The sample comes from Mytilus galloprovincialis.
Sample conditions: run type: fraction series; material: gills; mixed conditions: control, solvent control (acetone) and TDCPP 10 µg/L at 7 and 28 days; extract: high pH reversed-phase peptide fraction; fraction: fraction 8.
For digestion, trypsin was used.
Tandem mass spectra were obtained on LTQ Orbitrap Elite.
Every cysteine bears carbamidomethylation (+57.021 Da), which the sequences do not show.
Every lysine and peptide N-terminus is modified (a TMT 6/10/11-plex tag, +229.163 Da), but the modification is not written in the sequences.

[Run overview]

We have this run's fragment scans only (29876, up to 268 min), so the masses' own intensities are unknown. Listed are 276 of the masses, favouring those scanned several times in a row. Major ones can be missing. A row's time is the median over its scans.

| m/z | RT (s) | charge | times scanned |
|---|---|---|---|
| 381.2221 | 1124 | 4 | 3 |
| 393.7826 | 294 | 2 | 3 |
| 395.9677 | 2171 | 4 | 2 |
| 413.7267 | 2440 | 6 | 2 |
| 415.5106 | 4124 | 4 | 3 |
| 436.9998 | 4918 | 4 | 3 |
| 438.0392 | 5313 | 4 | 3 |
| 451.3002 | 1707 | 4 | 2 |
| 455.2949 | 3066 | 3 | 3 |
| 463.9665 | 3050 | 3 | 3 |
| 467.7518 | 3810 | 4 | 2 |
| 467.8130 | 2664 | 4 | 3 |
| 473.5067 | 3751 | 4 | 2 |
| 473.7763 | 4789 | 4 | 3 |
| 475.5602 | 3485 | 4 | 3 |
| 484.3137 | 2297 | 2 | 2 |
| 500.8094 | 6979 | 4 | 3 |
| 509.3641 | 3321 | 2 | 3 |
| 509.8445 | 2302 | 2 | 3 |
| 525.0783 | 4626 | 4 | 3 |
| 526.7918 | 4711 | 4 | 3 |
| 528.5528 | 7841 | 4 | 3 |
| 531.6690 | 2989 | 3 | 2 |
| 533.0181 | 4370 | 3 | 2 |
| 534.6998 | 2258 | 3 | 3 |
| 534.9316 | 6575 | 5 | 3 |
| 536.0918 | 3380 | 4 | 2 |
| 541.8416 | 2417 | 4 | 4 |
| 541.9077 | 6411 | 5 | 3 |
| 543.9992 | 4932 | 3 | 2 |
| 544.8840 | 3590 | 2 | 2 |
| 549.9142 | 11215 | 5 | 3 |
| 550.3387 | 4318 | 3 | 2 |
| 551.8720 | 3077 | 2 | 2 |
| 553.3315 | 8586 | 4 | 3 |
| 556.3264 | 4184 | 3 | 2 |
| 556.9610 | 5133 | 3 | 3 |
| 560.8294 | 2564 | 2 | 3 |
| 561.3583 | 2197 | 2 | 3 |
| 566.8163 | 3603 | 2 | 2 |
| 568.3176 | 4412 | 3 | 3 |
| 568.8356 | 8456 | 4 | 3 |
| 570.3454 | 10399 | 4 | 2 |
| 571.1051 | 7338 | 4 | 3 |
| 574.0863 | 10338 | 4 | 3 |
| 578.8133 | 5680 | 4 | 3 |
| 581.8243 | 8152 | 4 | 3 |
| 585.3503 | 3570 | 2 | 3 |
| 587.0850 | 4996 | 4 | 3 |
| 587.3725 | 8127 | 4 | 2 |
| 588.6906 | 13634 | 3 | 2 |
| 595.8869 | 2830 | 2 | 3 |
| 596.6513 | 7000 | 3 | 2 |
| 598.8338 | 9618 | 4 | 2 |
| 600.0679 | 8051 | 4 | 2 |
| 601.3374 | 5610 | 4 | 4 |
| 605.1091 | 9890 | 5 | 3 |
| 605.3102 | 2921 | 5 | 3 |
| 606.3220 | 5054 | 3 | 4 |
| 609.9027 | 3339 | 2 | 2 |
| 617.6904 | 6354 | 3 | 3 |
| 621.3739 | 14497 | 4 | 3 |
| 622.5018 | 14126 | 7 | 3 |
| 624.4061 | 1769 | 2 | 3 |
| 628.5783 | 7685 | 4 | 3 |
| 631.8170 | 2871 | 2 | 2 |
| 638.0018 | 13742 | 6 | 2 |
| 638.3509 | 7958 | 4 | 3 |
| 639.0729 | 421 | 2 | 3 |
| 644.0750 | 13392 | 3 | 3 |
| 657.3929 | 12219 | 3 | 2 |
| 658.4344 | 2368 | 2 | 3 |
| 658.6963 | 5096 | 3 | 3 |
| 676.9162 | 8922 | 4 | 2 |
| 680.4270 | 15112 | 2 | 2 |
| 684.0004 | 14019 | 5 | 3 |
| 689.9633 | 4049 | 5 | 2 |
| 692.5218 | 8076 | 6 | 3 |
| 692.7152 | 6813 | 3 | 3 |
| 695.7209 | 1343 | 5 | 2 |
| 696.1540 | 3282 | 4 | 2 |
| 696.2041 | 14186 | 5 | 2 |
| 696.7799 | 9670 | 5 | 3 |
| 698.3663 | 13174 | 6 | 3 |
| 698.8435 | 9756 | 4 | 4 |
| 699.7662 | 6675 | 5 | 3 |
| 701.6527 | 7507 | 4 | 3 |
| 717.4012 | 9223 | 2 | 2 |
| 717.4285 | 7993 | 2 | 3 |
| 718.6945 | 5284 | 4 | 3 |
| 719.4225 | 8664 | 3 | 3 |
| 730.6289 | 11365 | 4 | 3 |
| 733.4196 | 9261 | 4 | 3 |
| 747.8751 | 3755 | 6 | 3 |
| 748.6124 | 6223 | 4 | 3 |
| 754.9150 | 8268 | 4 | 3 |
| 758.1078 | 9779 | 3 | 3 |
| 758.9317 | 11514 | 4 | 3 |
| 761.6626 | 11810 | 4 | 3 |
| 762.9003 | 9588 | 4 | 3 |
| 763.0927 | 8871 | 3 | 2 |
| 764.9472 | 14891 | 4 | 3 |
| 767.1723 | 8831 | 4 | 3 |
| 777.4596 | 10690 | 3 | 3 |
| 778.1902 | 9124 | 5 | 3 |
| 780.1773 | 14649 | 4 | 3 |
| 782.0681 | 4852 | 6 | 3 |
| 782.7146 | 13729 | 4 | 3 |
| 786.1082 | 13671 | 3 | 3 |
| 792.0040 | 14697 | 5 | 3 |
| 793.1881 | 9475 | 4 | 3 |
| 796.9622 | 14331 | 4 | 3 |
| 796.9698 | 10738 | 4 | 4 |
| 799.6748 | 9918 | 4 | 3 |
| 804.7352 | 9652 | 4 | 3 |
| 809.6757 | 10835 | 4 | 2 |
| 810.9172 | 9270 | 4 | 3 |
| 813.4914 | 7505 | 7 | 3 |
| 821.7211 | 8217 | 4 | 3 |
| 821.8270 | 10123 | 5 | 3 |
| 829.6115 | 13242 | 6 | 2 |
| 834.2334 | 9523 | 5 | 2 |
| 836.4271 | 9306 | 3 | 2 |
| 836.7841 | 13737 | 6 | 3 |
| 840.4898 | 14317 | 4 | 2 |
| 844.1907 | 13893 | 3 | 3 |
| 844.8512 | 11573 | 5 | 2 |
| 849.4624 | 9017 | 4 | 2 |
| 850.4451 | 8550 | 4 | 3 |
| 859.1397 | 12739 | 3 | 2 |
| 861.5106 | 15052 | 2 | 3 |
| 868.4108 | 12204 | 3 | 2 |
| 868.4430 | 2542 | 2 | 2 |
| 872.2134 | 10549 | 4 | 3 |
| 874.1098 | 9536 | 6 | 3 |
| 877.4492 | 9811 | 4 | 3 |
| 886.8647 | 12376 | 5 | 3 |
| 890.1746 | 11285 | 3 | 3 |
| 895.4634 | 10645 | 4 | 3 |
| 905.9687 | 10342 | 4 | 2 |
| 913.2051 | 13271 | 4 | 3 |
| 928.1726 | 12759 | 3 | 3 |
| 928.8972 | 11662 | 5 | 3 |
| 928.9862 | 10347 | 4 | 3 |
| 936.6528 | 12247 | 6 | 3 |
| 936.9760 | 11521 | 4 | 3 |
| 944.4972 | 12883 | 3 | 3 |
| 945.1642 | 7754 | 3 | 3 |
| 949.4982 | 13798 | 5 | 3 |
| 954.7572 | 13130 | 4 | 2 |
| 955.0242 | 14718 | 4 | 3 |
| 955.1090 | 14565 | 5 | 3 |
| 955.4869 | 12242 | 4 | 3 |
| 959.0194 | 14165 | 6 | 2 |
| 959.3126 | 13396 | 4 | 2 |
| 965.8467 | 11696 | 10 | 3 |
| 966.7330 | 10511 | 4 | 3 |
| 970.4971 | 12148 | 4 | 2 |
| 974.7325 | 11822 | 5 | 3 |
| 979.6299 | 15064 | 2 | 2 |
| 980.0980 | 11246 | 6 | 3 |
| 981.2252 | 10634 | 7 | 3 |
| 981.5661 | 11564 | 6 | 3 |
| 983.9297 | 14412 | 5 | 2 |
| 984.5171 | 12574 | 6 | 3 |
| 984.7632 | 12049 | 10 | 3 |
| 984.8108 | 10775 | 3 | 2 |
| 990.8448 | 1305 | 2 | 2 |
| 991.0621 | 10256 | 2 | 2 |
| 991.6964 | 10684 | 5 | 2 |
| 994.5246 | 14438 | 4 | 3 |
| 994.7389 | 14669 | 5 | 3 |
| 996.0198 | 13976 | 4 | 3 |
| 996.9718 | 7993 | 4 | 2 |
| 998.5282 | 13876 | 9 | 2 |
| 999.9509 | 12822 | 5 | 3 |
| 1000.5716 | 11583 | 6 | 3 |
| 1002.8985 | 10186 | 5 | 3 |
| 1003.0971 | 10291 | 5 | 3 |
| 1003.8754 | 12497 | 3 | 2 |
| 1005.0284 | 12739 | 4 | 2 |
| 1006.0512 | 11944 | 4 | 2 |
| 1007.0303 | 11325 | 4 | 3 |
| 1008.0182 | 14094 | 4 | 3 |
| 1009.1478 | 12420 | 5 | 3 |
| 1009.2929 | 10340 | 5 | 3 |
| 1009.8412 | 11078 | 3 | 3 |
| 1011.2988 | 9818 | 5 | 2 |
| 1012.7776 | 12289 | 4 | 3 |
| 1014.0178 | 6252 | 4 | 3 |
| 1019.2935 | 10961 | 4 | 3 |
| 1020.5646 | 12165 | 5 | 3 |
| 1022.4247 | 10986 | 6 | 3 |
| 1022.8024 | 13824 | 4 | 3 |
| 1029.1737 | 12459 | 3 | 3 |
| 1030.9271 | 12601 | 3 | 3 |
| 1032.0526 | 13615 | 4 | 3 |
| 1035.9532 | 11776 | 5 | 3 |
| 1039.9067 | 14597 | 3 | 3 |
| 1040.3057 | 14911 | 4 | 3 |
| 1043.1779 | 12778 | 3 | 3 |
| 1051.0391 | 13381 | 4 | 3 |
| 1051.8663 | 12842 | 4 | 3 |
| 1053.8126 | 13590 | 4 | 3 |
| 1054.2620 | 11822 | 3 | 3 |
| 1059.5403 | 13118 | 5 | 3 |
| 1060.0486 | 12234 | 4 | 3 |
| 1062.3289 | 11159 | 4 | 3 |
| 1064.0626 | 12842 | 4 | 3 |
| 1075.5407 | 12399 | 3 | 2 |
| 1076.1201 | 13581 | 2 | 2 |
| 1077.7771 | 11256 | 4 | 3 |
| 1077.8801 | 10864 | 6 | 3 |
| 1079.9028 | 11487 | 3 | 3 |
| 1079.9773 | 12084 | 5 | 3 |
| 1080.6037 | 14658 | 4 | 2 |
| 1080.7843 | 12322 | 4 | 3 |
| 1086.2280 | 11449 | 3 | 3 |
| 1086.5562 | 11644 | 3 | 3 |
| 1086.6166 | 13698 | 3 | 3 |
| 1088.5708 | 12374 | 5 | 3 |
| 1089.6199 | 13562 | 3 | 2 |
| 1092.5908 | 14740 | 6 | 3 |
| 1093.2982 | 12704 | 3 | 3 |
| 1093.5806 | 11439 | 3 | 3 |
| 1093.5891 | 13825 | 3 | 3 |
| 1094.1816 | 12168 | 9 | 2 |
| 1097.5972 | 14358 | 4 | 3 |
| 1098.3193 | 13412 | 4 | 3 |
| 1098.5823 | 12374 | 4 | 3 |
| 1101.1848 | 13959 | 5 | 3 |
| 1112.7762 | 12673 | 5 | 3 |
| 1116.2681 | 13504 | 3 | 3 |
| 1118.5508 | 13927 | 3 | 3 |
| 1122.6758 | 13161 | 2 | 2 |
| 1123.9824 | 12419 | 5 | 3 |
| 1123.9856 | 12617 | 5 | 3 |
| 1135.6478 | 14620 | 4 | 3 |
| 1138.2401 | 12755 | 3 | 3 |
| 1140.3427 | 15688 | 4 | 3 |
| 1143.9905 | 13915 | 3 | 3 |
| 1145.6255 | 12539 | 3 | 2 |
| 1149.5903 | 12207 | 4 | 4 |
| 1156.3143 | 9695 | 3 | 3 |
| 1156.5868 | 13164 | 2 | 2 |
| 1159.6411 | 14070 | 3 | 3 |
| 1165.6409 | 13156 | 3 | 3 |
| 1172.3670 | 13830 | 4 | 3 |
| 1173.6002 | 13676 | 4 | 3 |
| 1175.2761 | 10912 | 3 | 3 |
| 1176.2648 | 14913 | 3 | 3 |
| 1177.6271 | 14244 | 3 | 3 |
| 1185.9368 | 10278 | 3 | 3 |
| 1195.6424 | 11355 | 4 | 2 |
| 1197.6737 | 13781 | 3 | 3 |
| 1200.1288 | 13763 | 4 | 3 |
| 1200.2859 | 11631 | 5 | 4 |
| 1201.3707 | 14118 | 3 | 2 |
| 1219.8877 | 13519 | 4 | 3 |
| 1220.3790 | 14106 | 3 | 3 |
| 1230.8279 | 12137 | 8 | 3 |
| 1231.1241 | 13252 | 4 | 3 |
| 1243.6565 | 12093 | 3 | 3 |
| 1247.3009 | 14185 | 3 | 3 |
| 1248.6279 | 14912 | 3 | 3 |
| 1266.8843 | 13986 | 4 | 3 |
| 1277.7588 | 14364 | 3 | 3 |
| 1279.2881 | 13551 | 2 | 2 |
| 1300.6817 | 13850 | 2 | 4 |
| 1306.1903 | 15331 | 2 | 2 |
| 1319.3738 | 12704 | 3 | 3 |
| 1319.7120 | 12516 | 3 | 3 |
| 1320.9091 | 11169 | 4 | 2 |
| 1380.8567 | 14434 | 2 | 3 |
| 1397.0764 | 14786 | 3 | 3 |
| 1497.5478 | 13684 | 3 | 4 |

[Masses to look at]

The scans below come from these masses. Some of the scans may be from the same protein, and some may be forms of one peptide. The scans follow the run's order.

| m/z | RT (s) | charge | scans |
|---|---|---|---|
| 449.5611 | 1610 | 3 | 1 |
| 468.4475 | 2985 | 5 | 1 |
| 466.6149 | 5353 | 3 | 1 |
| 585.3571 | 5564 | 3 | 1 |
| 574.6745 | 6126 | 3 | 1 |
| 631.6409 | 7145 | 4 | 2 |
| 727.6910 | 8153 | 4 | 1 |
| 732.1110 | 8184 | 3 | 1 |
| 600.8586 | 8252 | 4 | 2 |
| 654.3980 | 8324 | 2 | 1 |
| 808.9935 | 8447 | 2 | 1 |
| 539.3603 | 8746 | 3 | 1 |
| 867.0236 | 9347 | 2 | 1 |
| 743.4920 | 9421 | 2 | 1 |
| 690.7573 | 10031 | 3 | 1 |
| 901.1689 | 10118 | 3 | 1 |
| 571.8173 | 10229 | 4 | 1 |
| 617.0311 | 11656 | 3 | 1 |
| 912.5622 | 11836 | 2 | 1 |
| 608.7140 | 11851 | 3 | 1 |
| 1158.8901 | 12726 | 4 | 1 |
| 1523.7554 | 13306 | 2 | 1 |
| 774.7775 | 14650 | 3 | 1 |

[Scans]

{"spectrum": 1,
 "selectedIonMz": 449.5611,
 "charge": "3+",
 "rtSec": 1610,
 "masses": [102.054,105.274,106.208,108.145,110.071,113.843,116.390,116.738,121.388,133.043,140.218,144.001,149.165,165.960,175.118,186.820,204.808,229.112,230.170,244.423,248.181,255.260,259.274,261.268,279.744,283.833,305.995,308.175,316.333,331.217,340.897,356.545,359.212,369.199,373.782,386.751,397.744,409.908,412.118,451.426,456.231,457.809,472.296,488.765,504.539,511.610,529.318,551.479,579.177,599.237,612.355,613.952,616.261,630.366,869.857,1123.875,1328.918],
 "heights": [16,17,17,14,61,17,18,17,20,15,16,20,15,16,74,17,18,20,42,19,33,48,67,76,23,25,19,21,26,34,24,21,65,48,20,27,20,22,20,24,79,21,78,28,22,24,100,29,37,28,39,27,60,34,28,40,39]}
Best hit: EIGTTCSGHR (prob. 99%)
Interpreted peaks:
175.118: y(1)
369.199: y(3)
456.231: y(4)
616.261: y(5)
359.212: b(1)
472.296: b(2)
529.318: b(3)
630.366: b(4)
599.237: y(5)-17
612.355: b(4)-18
331.217: a(1)
102.054: Imm-E
110.071: Imm-H
133.043: Imm-C(cam)
230.170: tag ion

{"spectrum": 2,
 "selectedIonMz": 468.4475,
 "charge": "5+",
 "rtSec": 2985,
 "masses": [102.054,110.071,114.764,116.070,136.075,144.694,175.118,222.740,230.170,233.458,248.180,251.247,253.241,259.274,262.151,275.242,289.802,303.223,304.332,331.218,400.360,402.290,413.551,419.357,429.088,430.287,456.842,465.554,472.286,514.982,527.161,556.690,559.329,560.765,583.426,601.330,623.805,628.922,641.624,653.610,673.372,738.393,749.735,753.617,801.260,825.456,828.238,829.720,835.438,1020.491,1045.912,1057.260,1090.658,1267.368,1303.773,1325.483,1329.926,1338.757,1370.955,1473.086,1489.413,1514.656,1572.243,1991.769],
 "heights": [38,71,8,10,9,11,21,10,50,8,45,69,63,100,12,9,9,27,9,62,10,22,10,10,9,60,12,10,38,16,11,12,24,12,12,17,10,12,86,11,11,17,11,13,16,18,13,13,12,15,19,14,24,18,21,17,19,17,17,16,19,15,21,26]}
Best hit: TVENSSSHYIRPHEPISR (prob. 99%)
Interpreted peaks:
175.118: y(1)
262.151: y(2)
472.286: y(4)
601.330: y(5)
738.393: y(6)
835.438: y(7)
331.218: b(1)
430.287: b(2)
559.329: b(3)
673.372: b(4)
303.223: a(1)
402.290: a(2)
102.054: Imm-E
110.071: Imm-H
136.075: Imm-Y
230.170: tag ion

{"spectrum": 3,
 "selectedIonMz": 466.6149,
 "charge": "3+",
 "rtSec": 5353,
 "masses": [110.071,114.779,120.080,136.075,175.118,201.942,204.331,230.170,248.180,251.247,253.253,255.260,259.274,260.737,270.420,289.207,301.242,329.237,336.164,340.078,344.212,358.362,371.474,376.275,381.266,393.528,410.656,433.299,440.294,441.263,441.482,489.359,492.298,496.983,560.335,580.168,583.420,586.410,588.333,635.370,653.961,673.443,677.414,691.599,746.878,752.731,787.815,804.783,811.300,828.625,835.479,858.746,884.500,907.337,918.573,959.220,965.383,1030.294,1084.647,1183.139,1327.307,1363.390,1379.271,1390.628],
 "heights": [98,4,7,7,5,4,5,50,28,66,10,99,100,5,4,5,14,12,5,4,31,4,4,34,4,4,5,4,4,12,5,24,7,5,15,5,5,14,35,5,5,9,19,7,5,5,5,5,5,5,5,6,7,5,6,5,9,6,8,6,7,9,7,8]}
Best hit: NPFHSPLK (prob. 95%)
Interpreted peaks:
376.275: y(1)
489.359: y(2)
586.410: y(3)
673.443: y(4)
344.212: b(1)
441.263: b(2)
588.333: b(3)
560.335: a(3)
110.071: Imm-H
120.080: Imm-F
230.170: tag ion

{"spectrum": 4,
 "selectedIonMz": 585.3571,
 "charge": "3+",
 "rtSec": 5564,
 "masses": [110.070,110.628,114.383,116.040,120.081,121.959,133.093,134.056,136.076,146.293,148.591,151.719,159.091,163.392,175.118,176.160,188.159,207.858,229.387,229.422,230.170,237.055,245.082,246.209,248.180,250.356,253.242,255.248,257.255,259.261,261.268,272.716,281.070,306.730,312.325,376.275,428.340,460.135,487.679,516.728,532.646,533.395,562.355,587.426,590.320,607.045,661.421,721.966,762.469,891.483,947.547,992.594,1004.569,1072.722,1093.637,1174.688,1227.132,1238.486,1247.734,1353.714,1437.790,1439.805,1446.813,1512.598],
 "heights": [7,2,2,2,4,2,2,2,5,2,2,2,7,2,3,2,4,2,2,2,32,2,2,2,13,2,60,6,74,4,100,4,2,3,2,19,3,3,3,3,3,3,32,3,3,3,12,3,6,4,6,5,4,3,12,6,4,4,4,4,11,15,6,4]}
Best hit: KYGNATVWK (prob. 99%)
Interpreted peaks:
376.275: y(1)
562.355: y(2)
661.421: y(3)
762.469: y(4)
947.547: y(6)
1004.569: y(7)
587.426: b(1)
992.594: b(5)
1093.637: b(6)
1174.688: b(7)-18
136.076: Imm-Y
159.091: Imm-W
230.170: tag ion

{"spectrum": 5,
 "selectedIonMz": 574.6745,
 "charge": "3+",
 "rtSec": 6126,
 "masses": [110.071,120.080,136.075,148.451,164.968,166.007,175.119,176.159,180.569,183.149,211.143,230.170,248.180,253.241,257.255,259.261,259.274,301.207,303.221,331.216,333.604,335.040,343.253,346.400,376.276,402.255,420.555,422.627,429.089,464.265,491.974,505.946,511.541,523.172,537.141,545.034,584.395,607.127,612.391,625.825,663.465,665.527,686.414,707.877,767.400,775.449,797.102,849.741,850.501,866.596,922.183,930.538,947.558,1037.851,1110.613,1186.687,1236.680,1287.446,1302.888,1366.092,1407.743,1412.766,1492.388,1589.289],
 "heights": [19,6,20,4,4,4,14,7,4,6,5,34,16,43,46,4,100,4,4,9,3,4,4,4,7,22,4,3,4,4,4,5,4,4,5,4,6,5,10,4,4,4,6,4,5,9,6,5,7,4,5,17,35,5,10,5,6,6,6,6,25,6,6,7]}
Best hit: TAPIYPFGNKR (prob. 90%)
Interpreted peaks:
175.119: y(1)
850.501: y(5)
947.558: y(6)
1110.613: y(7)
331.216: b(1)
402.255: b(2)
612.391: b(4)
775.449: b(5)
686.414: y(4)-17
930.538: y(6)-17
303.221: a(1)
584.395: a(4)
120.080: Imm-F
136.075: Imm-Y
230.170: tag ion

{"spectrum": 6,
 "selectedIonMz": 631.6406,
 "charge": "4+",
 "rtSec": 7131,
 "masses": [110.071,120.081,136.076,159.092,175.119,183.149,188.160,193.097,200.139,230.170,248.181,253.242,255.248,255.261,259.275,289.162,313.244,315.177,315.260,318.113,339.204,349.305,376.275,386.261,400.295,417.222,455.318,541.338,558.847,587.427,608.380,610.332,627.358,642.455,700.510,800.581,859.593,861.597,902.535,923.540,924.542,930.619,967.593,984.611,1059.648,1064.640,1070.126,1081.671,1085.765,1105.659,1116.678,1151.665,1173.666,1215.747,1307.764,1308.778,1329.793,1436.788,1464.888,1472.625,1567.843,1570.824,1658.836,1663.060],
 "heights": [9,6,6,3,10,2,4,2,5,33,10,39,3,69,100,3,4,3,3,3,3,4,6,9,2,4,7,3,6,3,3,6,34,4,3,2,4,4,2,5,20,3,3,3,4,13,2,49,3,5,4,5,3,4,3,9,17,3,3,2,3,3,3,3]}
Best hit: IKEVMGVLADFKEK (prob. 90%)
Interpreted peaks:
376.275: y(1)
1308.778: y(7)
1464.888: y(9)
700.510: b(2)
1059.648: b(5)
1116.678: b(6)
558.847: b(6)^2+
1215.747: b(7)
608.380: b(7)^2+
315.260: a(1)
120.081: Imm-F
230.170: tag ion

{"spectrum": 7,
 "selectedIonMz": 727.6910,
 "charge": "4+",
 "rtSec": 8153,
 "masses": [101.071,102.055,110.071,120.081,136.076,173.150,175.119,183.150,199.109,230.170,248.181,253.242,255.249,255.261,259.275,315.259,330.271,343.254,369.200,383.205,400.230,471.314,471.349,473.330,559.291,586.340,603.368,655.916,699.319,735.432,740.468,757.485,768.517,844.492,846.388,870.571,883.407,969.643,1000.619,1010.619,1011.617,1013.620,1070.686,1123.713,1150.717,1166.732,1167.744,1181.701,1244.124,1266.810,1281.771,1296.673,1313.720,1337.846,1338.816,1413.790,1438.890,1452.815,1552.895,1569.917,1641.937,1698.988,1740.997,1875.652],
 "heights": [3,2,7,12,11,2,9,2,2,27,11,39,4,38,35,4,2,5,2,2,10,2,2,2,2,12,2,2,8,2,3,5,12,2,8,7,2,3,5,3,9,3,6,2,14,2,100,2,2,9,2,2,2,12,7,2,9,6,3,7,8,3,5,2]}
Best hit: IQDKGPLQMTAVPTVLKPQR (prob. 99%)
Interpreted peaks:
175.119: y(1)
400.230: y(3)
757.485: y(4)
870.571: y(5)
969.643: y(6)
1070.686: y(7)
1167.744: y(8)
1266.810: y(9)
1337.846: y(10)
1438.890: y(11)
343.254: b(1)
471.314: b(2)
586.340: b(3)
1000.619: b(5)
1338.816: b(8)
735.432: b(9)^2+
1641.937: b(11)
1740.997: b(12)
383.205: y(3)-17
740.468: y(4)-17
1150.717: y(8)-17
1452.815: b(9)-17
1552.895: b(10)-18
315.259: a(1)
199.109: internal PT
471.349: internal LK
768.517: internal PTVLK
101.071: Imm-Q
230.170: tag ion

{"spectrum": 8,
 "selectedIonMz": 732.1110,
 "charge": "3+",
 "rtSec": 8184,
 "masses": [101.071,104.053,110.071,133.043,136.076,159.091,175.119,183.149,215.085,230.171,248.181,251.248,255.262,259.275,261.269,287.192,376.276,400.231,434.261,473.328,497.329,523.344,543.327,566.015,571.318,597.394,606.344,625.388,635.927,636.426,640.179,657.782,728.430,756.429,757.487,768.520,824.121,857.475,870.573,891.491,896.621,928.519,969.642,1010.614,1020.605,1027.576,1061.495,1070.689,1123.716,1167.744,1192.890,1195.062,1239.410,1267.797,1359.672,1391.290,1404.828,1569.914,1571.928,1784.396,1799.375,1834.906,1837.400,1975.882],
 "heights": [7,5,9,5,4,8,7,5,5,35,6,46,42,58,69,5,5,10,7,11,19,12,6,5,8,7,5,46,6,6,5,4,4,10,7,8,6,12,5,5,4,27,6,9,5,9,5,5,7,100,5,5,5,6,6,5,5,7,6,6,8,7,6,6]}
Against scan 7, the neutral mass is about 713.42 Da lighter. Recurring here: that scan's y(1), y(3), y(4), y(5), y(6), y(7) and y(8). Shifted by that mass: scan 7's b(5) to 287.192 (b(1) here), b(8) to 625.388 (b(4) here), b(11) to 928.519 (b(7) here), b(12) to 1027.576 (b(8) here).
Best hit: GPLQMTAVPTVLKPQR (prob. 99%)
Interpreted peaks:
175.119: y(1)
400.231: y(3)
757.487: y(4)
870.573: y(5)
969.642: y(6)
1070.689: y(7)
1167.744: y(8)
287.192: b(1)
497.329: b(3)
625.388: b(4)
756.429: b(5)
857.475: b(6)
928.519: b(7)
1027.576: b(8)
1010.614: b(15)^2+
597.394: a(4)
728.430: a(5)
768.520: internal PTVLK
101.071: Imm-Q
104.053: Imm-M
230.171: tag ion

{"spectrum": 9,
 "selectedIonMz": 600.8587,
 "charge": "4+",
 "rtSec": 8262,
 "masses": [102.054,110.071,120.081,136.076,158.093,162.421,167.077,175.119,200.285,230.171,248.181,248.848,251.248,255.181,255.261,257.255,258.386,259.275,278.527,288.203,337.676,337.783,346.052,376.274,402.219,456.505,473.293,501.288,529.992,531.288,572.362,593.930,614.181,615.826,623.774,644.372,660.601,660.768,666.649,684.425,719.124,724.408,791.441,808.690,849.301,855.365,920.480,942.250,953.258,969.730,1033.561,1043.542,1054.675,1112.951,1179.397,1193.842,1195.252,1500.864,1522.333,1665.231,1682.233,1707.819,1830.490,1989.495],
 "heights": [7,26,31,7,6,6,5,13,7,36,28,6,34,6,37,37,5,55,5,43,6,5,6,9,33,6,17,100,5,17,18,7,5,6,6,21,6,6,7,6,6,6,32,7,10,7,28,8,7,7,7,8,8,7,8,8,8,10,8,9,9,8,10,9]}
Best hit: RKPVNSLNLEFLQDIR (prob. 90%)
Interpreted peaks:
175.119: y(1)
288.203: y(2)
531.288: y(4)
644.372: y(5)
791.441: y(6)
920.480: y(7)
1033.561: y(8)
684.425: b(8)^2+
158.093: y(1)-17
102.054: Imm-E
120.081: Imm-F
230.171: tag ion

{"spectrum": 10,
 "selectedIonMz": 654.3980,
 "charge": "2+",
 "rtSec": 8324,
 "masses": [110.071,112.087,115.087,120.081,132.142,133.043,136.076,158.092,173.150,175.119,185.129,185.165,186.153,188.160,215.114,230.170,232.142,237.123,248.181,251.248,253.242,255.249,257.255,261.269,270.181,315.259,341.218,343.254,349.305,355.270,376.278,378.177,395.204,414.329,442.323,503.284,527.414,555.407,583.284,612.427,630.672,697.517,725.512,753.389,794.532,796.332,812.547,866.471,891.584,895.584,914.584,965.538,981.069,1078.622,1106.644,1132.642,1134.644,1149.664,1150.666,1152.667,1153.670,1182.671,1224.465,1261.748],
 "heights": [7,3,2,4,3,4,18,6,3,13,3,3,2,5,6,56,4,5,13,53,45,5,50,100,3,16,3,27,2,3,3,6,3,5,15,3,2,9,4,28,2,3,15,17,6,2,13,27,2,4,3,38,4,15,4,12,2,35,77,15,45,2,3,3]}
Best hit: LVLGISTYGR (prob. 98%)
Interpreted peaks:
175.119: y(1)
232.142: y(2)
395.204: y(3)
583.284: y(5)
753.389: y(7)
866.471: y(8)
965.538: y(9)
343.254: b(1)
442.323: b(2)
555.407: b(3)
612.427: b(4)
725.512: b(5)
812.547: b(6)
158.092: y(1)-17
215.114: y(2)-17
378.177: y(3)-17
794.532: b(6)-18
895.584: b(7)-18
315.259: a(1)
414.329: a(2)
527.414: a(3)
697.517: a(5)
270.181: internal VLG
112.087: Imm-R-17
136.076: Imm-Y
230.170: tag ion

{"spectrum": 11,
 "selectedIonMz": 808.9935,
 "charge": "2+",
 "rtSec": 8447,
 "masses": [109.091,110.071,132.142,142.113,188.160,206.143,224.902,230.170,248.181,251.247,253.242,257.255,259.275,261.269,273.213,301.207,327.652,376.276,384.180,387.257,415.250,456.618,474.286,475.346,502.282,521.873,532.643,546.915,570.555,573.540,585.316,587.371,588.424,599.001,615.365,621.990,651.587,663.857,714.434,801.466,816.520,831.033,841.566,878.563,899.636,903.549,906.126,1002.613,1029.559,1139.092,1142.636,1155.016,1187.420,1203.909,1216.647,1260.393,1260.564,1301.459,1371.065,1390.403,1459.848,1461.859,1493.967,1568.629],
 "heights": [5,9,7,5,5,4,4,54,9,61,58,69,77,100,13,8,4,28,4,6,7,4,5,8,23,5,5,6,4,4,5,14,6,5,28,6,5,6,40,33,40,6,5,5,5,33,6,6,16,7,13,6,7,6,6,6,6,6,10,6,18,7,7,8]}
Best hit: ANSLVSPMLVK (prob. 99%)
Interpreted peaks:
376.276: y(1)
475.346: y(2)
588.424: y(3)
816.520: y(5)
903.549: y(6)
1002.613: y(7)
301.207: b(1)
415.250: b(2)
502.282: b(3)
615.365: b(4)
714.434: b(5)
801.466: b(6)
1029.559: b(8)
1142.636: b(9)
273.213: a(1)
387.257: a(2)
474.286: a(3)
587.371: a(4)
230.170: tag ion

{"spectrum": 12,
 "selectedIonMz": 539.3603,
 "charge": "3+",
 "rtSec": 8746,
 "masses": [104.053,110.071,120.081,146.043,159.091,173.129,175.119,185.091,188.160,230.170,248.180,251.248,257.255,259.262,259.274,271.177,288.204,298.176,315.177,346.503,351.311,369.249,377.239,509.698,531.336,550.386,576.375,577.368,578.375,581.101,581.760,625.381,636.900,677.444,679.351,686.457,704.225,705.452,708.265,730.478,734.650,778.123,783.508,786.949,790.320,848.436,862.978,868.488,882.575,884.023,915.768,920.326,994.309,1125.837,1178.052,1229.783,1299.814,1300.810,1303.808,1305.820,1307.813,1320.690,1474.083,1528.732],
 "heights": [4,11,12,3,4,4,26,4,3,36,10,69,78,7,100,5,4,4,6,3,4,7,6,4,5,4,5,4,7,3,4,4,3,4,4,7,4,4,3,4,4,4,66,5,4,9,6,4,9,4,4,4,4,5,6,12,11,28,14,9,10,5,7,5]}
Best hit: FKVPSIVVLR (prob. 99%)
Interpreted peaks:
175.119: y(1)
288.204: y(2)
686.457: y(6)
783.508: y(7)
882.575: y(8)
377.239: b(1)
271.177: y(2)-17
298.176: internal PSI
120.081: Imm-F
230.170: tag ion

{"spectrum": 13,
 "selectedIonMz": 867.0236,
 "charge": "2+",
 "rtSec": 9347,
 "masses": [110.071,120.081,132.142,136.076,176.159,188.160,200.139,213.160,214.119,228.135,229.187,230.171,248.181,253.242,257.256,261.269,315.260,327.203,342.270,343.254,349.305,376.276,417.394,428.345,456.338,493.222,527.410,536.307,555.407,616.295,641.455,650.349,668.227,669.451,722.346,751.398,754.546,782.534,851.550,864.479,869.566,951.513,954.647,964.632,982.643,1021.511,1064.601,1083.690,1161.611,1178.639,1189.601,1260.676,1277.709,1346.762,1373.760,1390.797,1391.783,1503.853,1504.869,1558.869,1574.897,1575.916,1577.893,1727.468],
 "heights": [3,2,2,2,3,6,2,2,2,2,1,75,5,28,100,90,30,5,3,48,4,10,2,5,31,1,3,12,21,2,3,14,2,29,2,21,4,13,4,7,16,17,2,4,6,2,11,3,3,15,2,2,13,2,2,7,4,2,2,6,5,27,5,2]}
Best hit: ILVLGGVTTNCK (prob. 99%)
Interpreted peaks:
376.276: y(1)
536.307: y(2)
650.349: y(3)
751.398: y(4)
951.513: y(6)
1178.639: y(9)
1277.709: y(10)
1390.797: y(11)
343.254: b(1)
456.338: b(2)
555.407: b(3)
782.534: b(6)
982.643: b(8)
1083.690: b(9)
1161.611: y(9)-17
1260.676: y(10)-17
1373.760: y(11)-17
964.632: b(8)-18
315.260: a(1)
428.345: a(2)
527.410: a(3)
214.119: internal GGV
228.135: internal LGG
327.203: internal VLGG
230.171: tag ion

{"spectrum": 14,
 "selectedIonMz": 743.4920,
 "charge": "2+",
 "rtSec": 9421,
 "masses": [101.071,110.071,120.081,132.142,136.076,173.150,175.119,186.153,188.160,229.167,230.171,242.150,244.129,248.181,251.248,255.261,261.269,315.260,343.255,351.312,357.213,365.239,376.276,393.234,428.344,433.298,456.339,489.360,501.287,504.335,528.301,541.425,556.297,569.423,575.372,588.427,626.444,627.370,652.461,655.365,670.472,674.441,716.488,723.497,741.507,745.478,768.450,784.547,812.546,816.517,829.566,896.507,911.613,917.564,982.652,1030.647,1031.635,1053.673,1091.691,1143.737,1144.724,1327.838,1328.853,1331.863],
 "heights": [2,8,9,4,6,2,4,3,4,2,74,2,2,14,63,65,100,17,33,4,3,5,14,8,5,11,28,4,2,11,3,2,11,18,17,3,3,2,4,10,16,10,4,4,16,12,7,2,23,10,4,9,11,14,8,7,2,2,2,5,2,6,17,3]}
Best hit: LLLTAAVAAGK (prob. 98%)
Interpreted peaks:
376.276: y(1)
433.298: y(2)
504.335: y(3)
575.372: y(4)
674.441: y(5)
745.478: y(6)
816.517: y(7)
917.564: y(8)
1030.647: y(9)
1143.737: y(10)
343.255: b(1)
456.339: b(2)
569.423: b(3)
670.472: b(4)
741.507: b(5)
812.546: b(6)
911.613: b(7)
982.652: b(8)
652.461: b(4)-18
723.497: b(5)-18
315.260: a(1)
428.344: a(2)
541.425: a(3)
784.547: a(6)
242.150: internal AAV
244.129: internal TAA
357.213: internal LTAA
230.171: tag ion
Likely also present: YYVIQVLK, charge 2, m/z 742.47; its peaks: y(2) 489.360, b(2) 556.297, y(3) 588.427, b(3) 655.365, y(4) 716.488, b(4) 768.450, b(5) 896.507

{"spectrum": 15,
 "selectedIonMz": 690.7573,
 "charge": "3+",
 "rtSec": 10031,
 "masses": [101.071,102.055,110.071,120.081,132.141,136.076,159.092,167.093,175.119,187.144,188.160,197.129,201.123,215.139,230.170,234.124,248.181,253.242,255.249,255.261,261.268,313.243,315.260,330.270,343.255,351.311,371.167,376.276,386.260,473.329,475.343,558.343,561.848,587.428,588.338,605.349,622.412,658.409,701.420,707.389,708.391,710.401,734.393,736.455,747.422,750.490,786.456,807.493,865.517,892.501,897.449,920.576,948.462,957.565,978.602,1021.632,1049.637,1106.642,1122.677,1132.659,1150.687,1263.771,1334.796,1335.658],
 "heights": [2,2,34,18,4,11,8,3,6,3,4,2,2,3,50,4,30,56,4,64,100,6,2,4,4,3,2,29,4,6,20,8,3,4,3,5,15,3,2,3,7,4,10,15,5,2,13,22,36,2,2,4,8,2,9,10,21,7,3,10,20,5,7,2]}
Best hit: KYDLATLANFVK (prob. 99%)
Interpreted peaks:
376.276: y(1)
475.343: y(2)
622.412: y(3)
736.455: y(4)
807.493: y(5)
920.576: y(6)
1021.632: y(7)
587.428: b(1)
750.490: b(2)
865.517: b(3)
978.602: b(4)
1049.637: b(5)
1150.687: b(6)
1263.771: b(7)
1334.796: b(8)
120.081: Imm-F
136.076: Imm-Y
230.170: tag ion

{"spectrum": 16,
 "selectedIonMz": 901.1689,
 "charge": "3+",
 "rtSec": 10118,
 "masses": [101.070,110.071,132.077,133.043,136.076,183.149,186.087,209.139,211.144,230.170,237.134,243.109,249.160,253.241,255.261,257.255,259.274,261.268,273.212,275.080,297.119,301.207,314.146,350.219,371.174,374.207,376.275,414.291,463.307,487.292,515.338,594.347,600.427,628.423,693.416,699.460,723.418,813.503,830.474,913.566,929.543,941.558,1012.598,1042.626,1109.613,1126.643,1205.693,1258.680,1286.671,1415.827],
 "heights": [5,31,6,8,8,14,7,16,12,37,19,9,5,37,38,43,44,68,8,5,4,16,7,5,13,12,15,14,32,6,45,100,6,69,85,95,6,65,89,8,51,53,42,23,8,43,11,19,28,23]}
Best hit: AITLANQANCPLYIVHVMSK (prob. 99%)
Interpreted peaks:
376.275: y(1)
463.307: y(2)
594.347: y(3)
693.416: y(4)
830.474: y(5)
929.543: y(6)
1042.626: y(7)
1205.693: y(8)
1415.827: y(10)
301.207: b(1)
414.291: b(2)
515.338: b(3)
628.423: b(4)
699.460: b(5)
813.503: b(6)
941.558: b(7)
1012.598: b(8)
1126.643: b(9)
1286.671: b(10)
1109.613: b(9)-17
273.212: a(1)
600.427: a(4)
913.566: a(7)
1258.680: a(10)
183.149: internal PL-28
186.087: internal AN
209.139: internal VH-28
211.144: internal PL
237.134: internal VH
243.109: internal NQ
275.080: internal NC
314.146: internal ANQ
350.219: internal IVH
371.174: internal CPL
374.207: internal PLY
487.292: internal PLYI
723.418: internal PLYIVH
101.070: Imm-Q
110.071: Imm-H
133.043: Imm-C(cam)
136.076: Imm-Y
230.170: tag ion

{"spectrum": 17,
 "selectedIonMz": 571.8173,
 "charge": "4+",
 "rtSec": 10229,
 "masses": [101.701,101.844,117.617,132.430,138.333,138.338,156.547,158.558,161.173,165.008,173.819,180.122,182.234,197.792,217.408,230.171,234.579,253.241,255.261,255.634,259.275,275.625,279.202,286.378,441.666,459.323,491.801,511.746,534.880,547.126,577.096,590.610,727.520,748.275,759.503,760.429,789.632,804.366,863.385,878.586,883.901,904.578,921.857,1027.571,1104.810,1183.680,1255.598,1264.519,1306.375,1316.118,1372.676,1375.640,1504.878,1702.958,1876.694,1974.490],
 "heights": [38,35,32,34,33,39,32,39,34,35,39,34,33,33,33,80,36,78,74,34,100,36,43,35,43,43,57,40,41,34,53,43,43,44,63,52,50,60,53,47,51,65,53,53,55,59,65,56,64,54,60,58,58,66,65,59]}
Best hit: no peptide assigned

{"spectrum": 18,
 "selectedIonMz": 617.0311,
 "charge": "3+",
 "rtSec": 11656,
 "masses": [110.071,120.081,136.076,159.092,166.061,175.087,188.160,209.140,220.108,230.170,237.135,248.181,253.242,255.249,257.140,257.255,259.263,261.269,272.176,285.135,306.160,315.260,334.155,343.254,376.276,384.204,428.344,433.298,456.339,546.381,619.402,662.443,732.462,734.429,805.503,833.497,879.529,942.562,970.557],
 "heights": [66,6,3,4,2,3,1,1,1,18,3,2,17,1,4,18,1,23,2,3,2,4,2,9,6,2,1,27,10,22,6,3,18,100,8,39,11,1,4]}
Best hit: LLYDVHFWIGK (prob. 99%)
Interpreted peaks:
376.276: y(1)
433.298: y(2)
546.381: y(3)
732.462: y(4)
879.529: y(5)
343.254: b(1)
456.339: b(2)
619.402: b(3)
734.429: b(4)
833.497: b(5)
970.557: b(6)
315.260: a(1)
428.344: a(2)
805.503: a(5)
942.562: a(6)
209.140: internal VH-28
237.135: internal VH
257.140: internal HF-28
285.135: internal HF
306.160: internal FW-28
334.155: internal FW
384.204: internal VHF
110.071: Imm-H
120.081: Imm-F
136.076: Imm-Y
159.092: Imm-W
230.170: tag ion

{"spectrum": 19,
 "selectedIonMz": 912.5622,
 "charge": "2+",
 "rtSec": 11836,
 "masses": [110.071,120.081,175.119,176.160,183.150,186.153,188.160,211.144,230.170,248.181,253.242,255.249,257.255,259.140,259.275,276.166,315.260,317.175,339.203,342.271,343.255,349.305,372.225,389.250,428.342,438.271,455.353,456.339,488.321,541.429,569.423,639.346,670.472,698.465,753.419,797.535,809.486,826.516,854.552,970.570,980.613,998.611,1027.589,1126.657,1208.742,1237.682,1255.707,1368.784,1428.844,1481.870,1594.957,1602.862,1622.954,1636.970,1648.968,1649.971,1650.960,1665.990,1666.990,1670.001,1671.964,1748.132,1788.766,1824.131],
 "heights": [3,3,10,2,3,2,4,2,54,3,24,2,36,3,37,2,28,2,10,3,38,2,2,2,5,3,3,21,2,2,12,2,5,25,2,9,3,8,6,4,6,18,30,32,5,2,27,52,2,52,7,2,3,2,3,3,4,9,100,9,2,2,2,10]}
Best hit: IILEVGGSPLQVLTR (prob. 99%)
Interpreted peaks:
175.119: y(1)
276.166: y(2)
389.250: y(3)
488.321: y(4)
826.516: y(7)
970.570: y(9)
1027.589: y(10)
1126.657: y(11)
1255.707: y(12)
1368.784: y(13)
1481.870: y(14)
343.255: b(1)
456.339: b(2)
569.423: b(3)
698.465: b(4)
797.535: b(5)
854.552: b(6)
998.611: b(8)
1208.742: b(10)
259.140: y(2)-17
372.225: y(3)-17
809.486: y(7)-17
1237.682: y(12)-18
315.260: a(1)
428.342: a(2)
541.429: a(3)
670.472: a(4)
183.150: internal PL-28
211.144: internal PL
339.203: internal PLQ
438.271: internal PLQV
230.170: tag ion

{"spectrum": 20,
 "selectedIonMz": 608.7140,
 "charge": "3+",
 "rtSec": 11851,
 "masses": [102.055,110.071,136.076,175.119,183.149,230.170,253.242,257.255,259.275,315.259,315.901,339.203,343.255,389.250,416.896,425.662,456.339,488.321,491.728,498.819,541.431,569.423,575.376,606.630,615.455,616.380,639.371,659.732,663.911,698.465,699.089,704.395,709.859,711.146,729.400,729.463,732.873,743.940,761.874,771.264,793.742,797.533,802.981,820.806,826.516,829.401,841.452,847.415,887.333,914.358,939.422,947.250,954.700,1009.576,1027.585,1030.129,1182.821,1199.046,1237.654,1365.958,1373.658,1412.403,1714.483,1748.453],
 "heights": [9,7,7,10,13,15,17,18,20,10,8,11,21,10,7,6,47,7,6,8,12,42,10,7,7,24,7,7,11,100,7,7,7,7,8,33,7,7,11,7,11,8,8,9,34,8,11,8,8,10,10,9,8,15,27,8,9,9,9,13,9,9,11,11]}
The same neutral mass as scan 19, at another charge and at about the same time. Shared peaks include that scan's b(3), b(4), b(5), y(1), y(3), y(4), y(7) and y(10).
Best hit: IILEVGGSPLQVLTR (prob. 90%)
Interpreted peaks:
175.119: y(1)
389.250: y(3)
488.321: y(4)
616.380: y(5)
729.463: y(6)
826.516: y(7)
1027.585: y(10)
343.255: b(1)
456.339: b(2)
569.423: b(3)
698.465: b(4)
797.533: b(5)
1009.576: y(10)-18
315.259: a(1)
541.431: a(3)
339.203: internal PLQ
102.055: Imm-E
230.170: tag ion

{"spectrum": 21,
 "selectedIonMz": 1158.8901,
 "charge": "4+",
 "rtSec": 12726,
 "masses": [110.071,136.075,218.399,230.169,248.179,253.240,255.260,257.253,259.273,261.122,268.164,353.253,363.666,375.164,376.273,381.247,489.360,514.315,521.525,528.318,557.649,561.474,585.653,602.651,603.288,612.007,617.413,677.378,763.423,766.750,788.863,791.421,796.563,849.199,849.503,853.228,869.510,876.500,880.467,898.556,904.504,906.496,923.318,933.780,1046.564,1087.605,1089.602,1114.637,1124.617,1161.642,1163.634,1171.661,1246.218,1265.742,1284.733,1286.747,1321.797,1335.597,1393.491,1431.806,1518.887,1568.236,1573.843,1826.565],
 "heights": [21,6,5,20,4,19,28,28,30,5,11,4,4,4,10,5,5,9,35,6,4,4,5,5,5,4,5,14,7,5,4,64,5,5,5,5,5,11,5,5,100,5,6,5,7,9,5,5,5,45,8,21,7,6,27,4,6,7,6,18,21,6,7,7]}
Best hit: GNIYNIPIGIFILDTHPYNPPICYVKPTNTMQIK (prob. 90%)
Interpreted peaks:
376.273: y(1)
489.360: y(2)
617.413: y(3)
849.503: y(5)
1161.642: y(8)
1518.887: y(9)
1124.617: y(15)^2+
514.315: b(3)
677.378: b(4)
791.421: b(5)
904.504: b(6)
1114.637: b(8)
1171.661: b(9)
1284.733: b(10)
1431.806: b(11)
763.423: a(5)
261.122: internal PY
268.164: internal PIG
375.164: internal PYN
381.247: internal IPIG
528.318: internal PIGIF
110.071: Imm-H
136.075: Imm-Y
230.169: tag ion

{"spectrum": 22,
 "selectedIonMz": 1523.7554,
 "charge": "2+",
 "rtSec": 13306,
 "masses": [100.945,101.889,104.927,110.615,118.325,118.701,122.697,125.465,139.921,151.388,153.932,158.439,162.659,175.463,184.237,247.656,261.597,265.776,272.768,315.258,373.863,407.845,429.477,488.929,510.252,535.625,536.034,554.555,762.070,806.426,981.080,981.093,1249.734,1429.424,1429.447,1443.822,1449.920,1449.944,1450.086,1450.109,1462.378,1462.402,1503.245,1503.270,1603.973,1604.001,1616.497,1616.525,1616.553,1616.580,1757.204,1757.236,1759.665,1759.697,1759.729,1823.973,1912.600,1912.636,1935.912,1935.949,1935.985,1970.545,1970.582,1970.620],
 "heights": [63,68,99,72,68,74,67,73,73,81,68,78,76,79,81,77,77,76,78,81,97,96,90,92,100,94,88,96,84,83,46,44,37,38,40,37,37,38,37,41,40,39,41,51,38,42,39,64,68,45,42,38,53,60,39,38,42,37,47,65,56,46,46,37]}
Best hit: no reliable match

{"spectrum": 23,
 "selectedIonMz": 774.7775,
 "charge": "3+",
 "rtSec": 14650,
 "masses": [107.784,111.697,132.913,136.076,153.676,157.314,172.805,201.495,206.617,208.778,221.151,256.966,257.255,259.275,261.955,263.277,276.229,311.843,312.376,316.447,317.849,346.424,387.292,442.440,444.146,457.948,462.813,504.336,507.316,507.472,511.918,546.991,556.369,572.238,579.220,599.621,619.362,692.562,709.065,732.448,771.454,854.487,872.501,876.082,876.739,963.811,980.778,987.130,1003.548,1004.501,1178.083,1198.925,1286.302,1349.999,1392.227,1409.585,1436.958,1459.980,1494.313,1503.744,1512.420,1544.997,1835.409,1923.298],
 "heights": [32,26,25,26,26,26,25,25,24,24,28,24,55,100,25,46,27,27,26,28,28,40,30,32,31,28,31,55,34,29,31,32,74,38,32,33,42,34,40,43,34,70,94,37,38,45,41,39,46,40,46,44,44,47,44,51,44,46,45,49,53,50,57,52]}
Best hit: AALAGGTTMIIDFVLDQK (prob. 90%)
Interpreted peaks:
504.336: y(2)
619.362: y(3)
732.448: y(4)
556.369: b(4)
771.454: b(7)
872.501: b(8)
1003.548: b(9)
854.487: b(8)-18

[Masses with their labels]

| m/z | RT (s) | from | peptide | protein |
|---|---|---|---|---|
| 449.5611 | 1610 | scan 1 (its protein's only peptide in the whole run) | EIGTTCSGHR | 18 kDa Sin3-associated polypeptide (A0A8B6EMH5) (rests on one peptide) |
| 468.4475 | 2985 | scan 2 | TVENSSSHYIRPHEPISR | Uncharacterized protein (A0A8B6G177) |
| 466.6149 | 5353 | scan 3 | NPFHSPLK | Copine-3 (A0A8B6HA48) |
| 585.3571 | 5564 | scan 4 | KYGNATVWK | Serine/threonine-protein phosphatase (A0A8B6HGT0) |
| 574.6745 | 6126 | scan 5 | TAPIYPFGNKR | TIR domain-containing protein (A0A8B6CSD7) |
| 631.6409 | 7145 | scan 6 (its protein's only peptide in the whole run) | IKEVMGVLADFKEK | Ribosomal RNA methyltransferase Nop2 (A0A8B6G4E6) (rests on one peptide) |
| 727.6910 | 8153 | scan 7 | IQDKGPLQMTAVPTVLKPQR | Uncharacterized protein (A0A8B6G177) |
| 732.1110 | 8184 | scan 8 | GPLQMTAVPTVLKPQR | Uncharacterized protein (A0A8B6G177) |
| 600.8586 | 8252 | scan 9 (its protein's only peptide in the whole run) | RKPVNSLNLEFLQDIR | Enoyl-CoA delta isomerase 1, mitochondrial (A0A8B6DKX6) (rests on one peptide) |
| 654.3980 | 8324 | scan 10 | LVLGISTYGR | Chitinase (A0A8B6E560) |
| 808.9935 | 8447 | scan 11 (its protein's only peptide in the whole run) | ANSLVSPMLVK | Protein DJ-1 (A0A8B6HEF8) (rests on one peptide) |
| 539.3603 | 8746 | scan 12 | FKVPSIVVLR | Thioredoxin domain-containing protein (A0A8B6HM16) |
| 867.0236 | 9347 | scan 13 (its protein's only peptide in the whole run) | ILVLGGVTTNCK | Ankyrin repeat protein (A0A8B6ERH3) (rests on one peptide) |
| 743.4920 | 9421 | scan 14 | LLLTAAVAAGK | Chitinase (A0A8B6E560) |
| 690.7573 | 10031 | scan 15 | KYDLATLANFVK | Thioredoxin domain-containing protein (A0A8B6HM16) |
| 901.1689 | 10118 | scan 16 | AITLANQANCPLYIVHVMSK | dihydropyrimidinase (A0A8B6H9E3) |
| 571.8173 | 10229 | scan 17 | unknown | - |
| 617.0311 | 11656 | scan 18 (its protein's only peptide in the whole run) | LLYDVHFWIGK | Actin-modulator (A0A8B6E885) (rests on one peptide) |
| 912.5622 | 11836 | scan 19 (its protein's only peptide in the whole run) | IILEVGGSPLQVLTR | Uncharacterized protein (A0A8B6DED3) (rests on one peptide) |
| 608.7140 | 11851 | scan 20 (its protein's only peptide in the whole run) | IILEVGGSPLQVLTR | Uncharacterized protein (A0A8B6DED3) (rests on one peptide) |
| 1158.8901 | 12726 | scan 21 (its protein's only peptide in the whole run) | GNIYNIPIGIFILDTHPYNPPICYVKPTNTMQIK | ESCRT-I complex subunit TSG101 (A0A8B6C846) (rests on one peptide) |
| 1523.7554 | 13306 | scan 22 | unknown | - |
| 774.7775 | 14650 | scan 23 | AALAGGTTMIIDFVLDQK | dihydropyrimidinase (A0A8B6H9E3) |

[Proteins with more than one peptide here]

- Scans 2, 7 and 8: 3 peptides of Uncharacterized protein (MGAL_10B033650, A0A8B6G177). These scans cover residues 168-187 and 395-412 of its 421 residues.
- Scans 10 and 14: 2 peptides of Chitinase (MGAL_10B011219, A0A8B6E560). These scans cover residues 441-451 and 523-532 of its 739 residues.
- Scans 12 and 15: 2 peptides of Thioredoxin domain-containing protein (MGAL_10B068796, A0A8B6HM16). These scans cover residues 244-255 and 620-629 of its 918 residues.
- Scans 16 and 23: 2 peptides of dihydropyrimidinase (MGAL_10B083983, A0A8B6H9E3). These scans cover residues 139-156 and 283-302 of its 622 residues.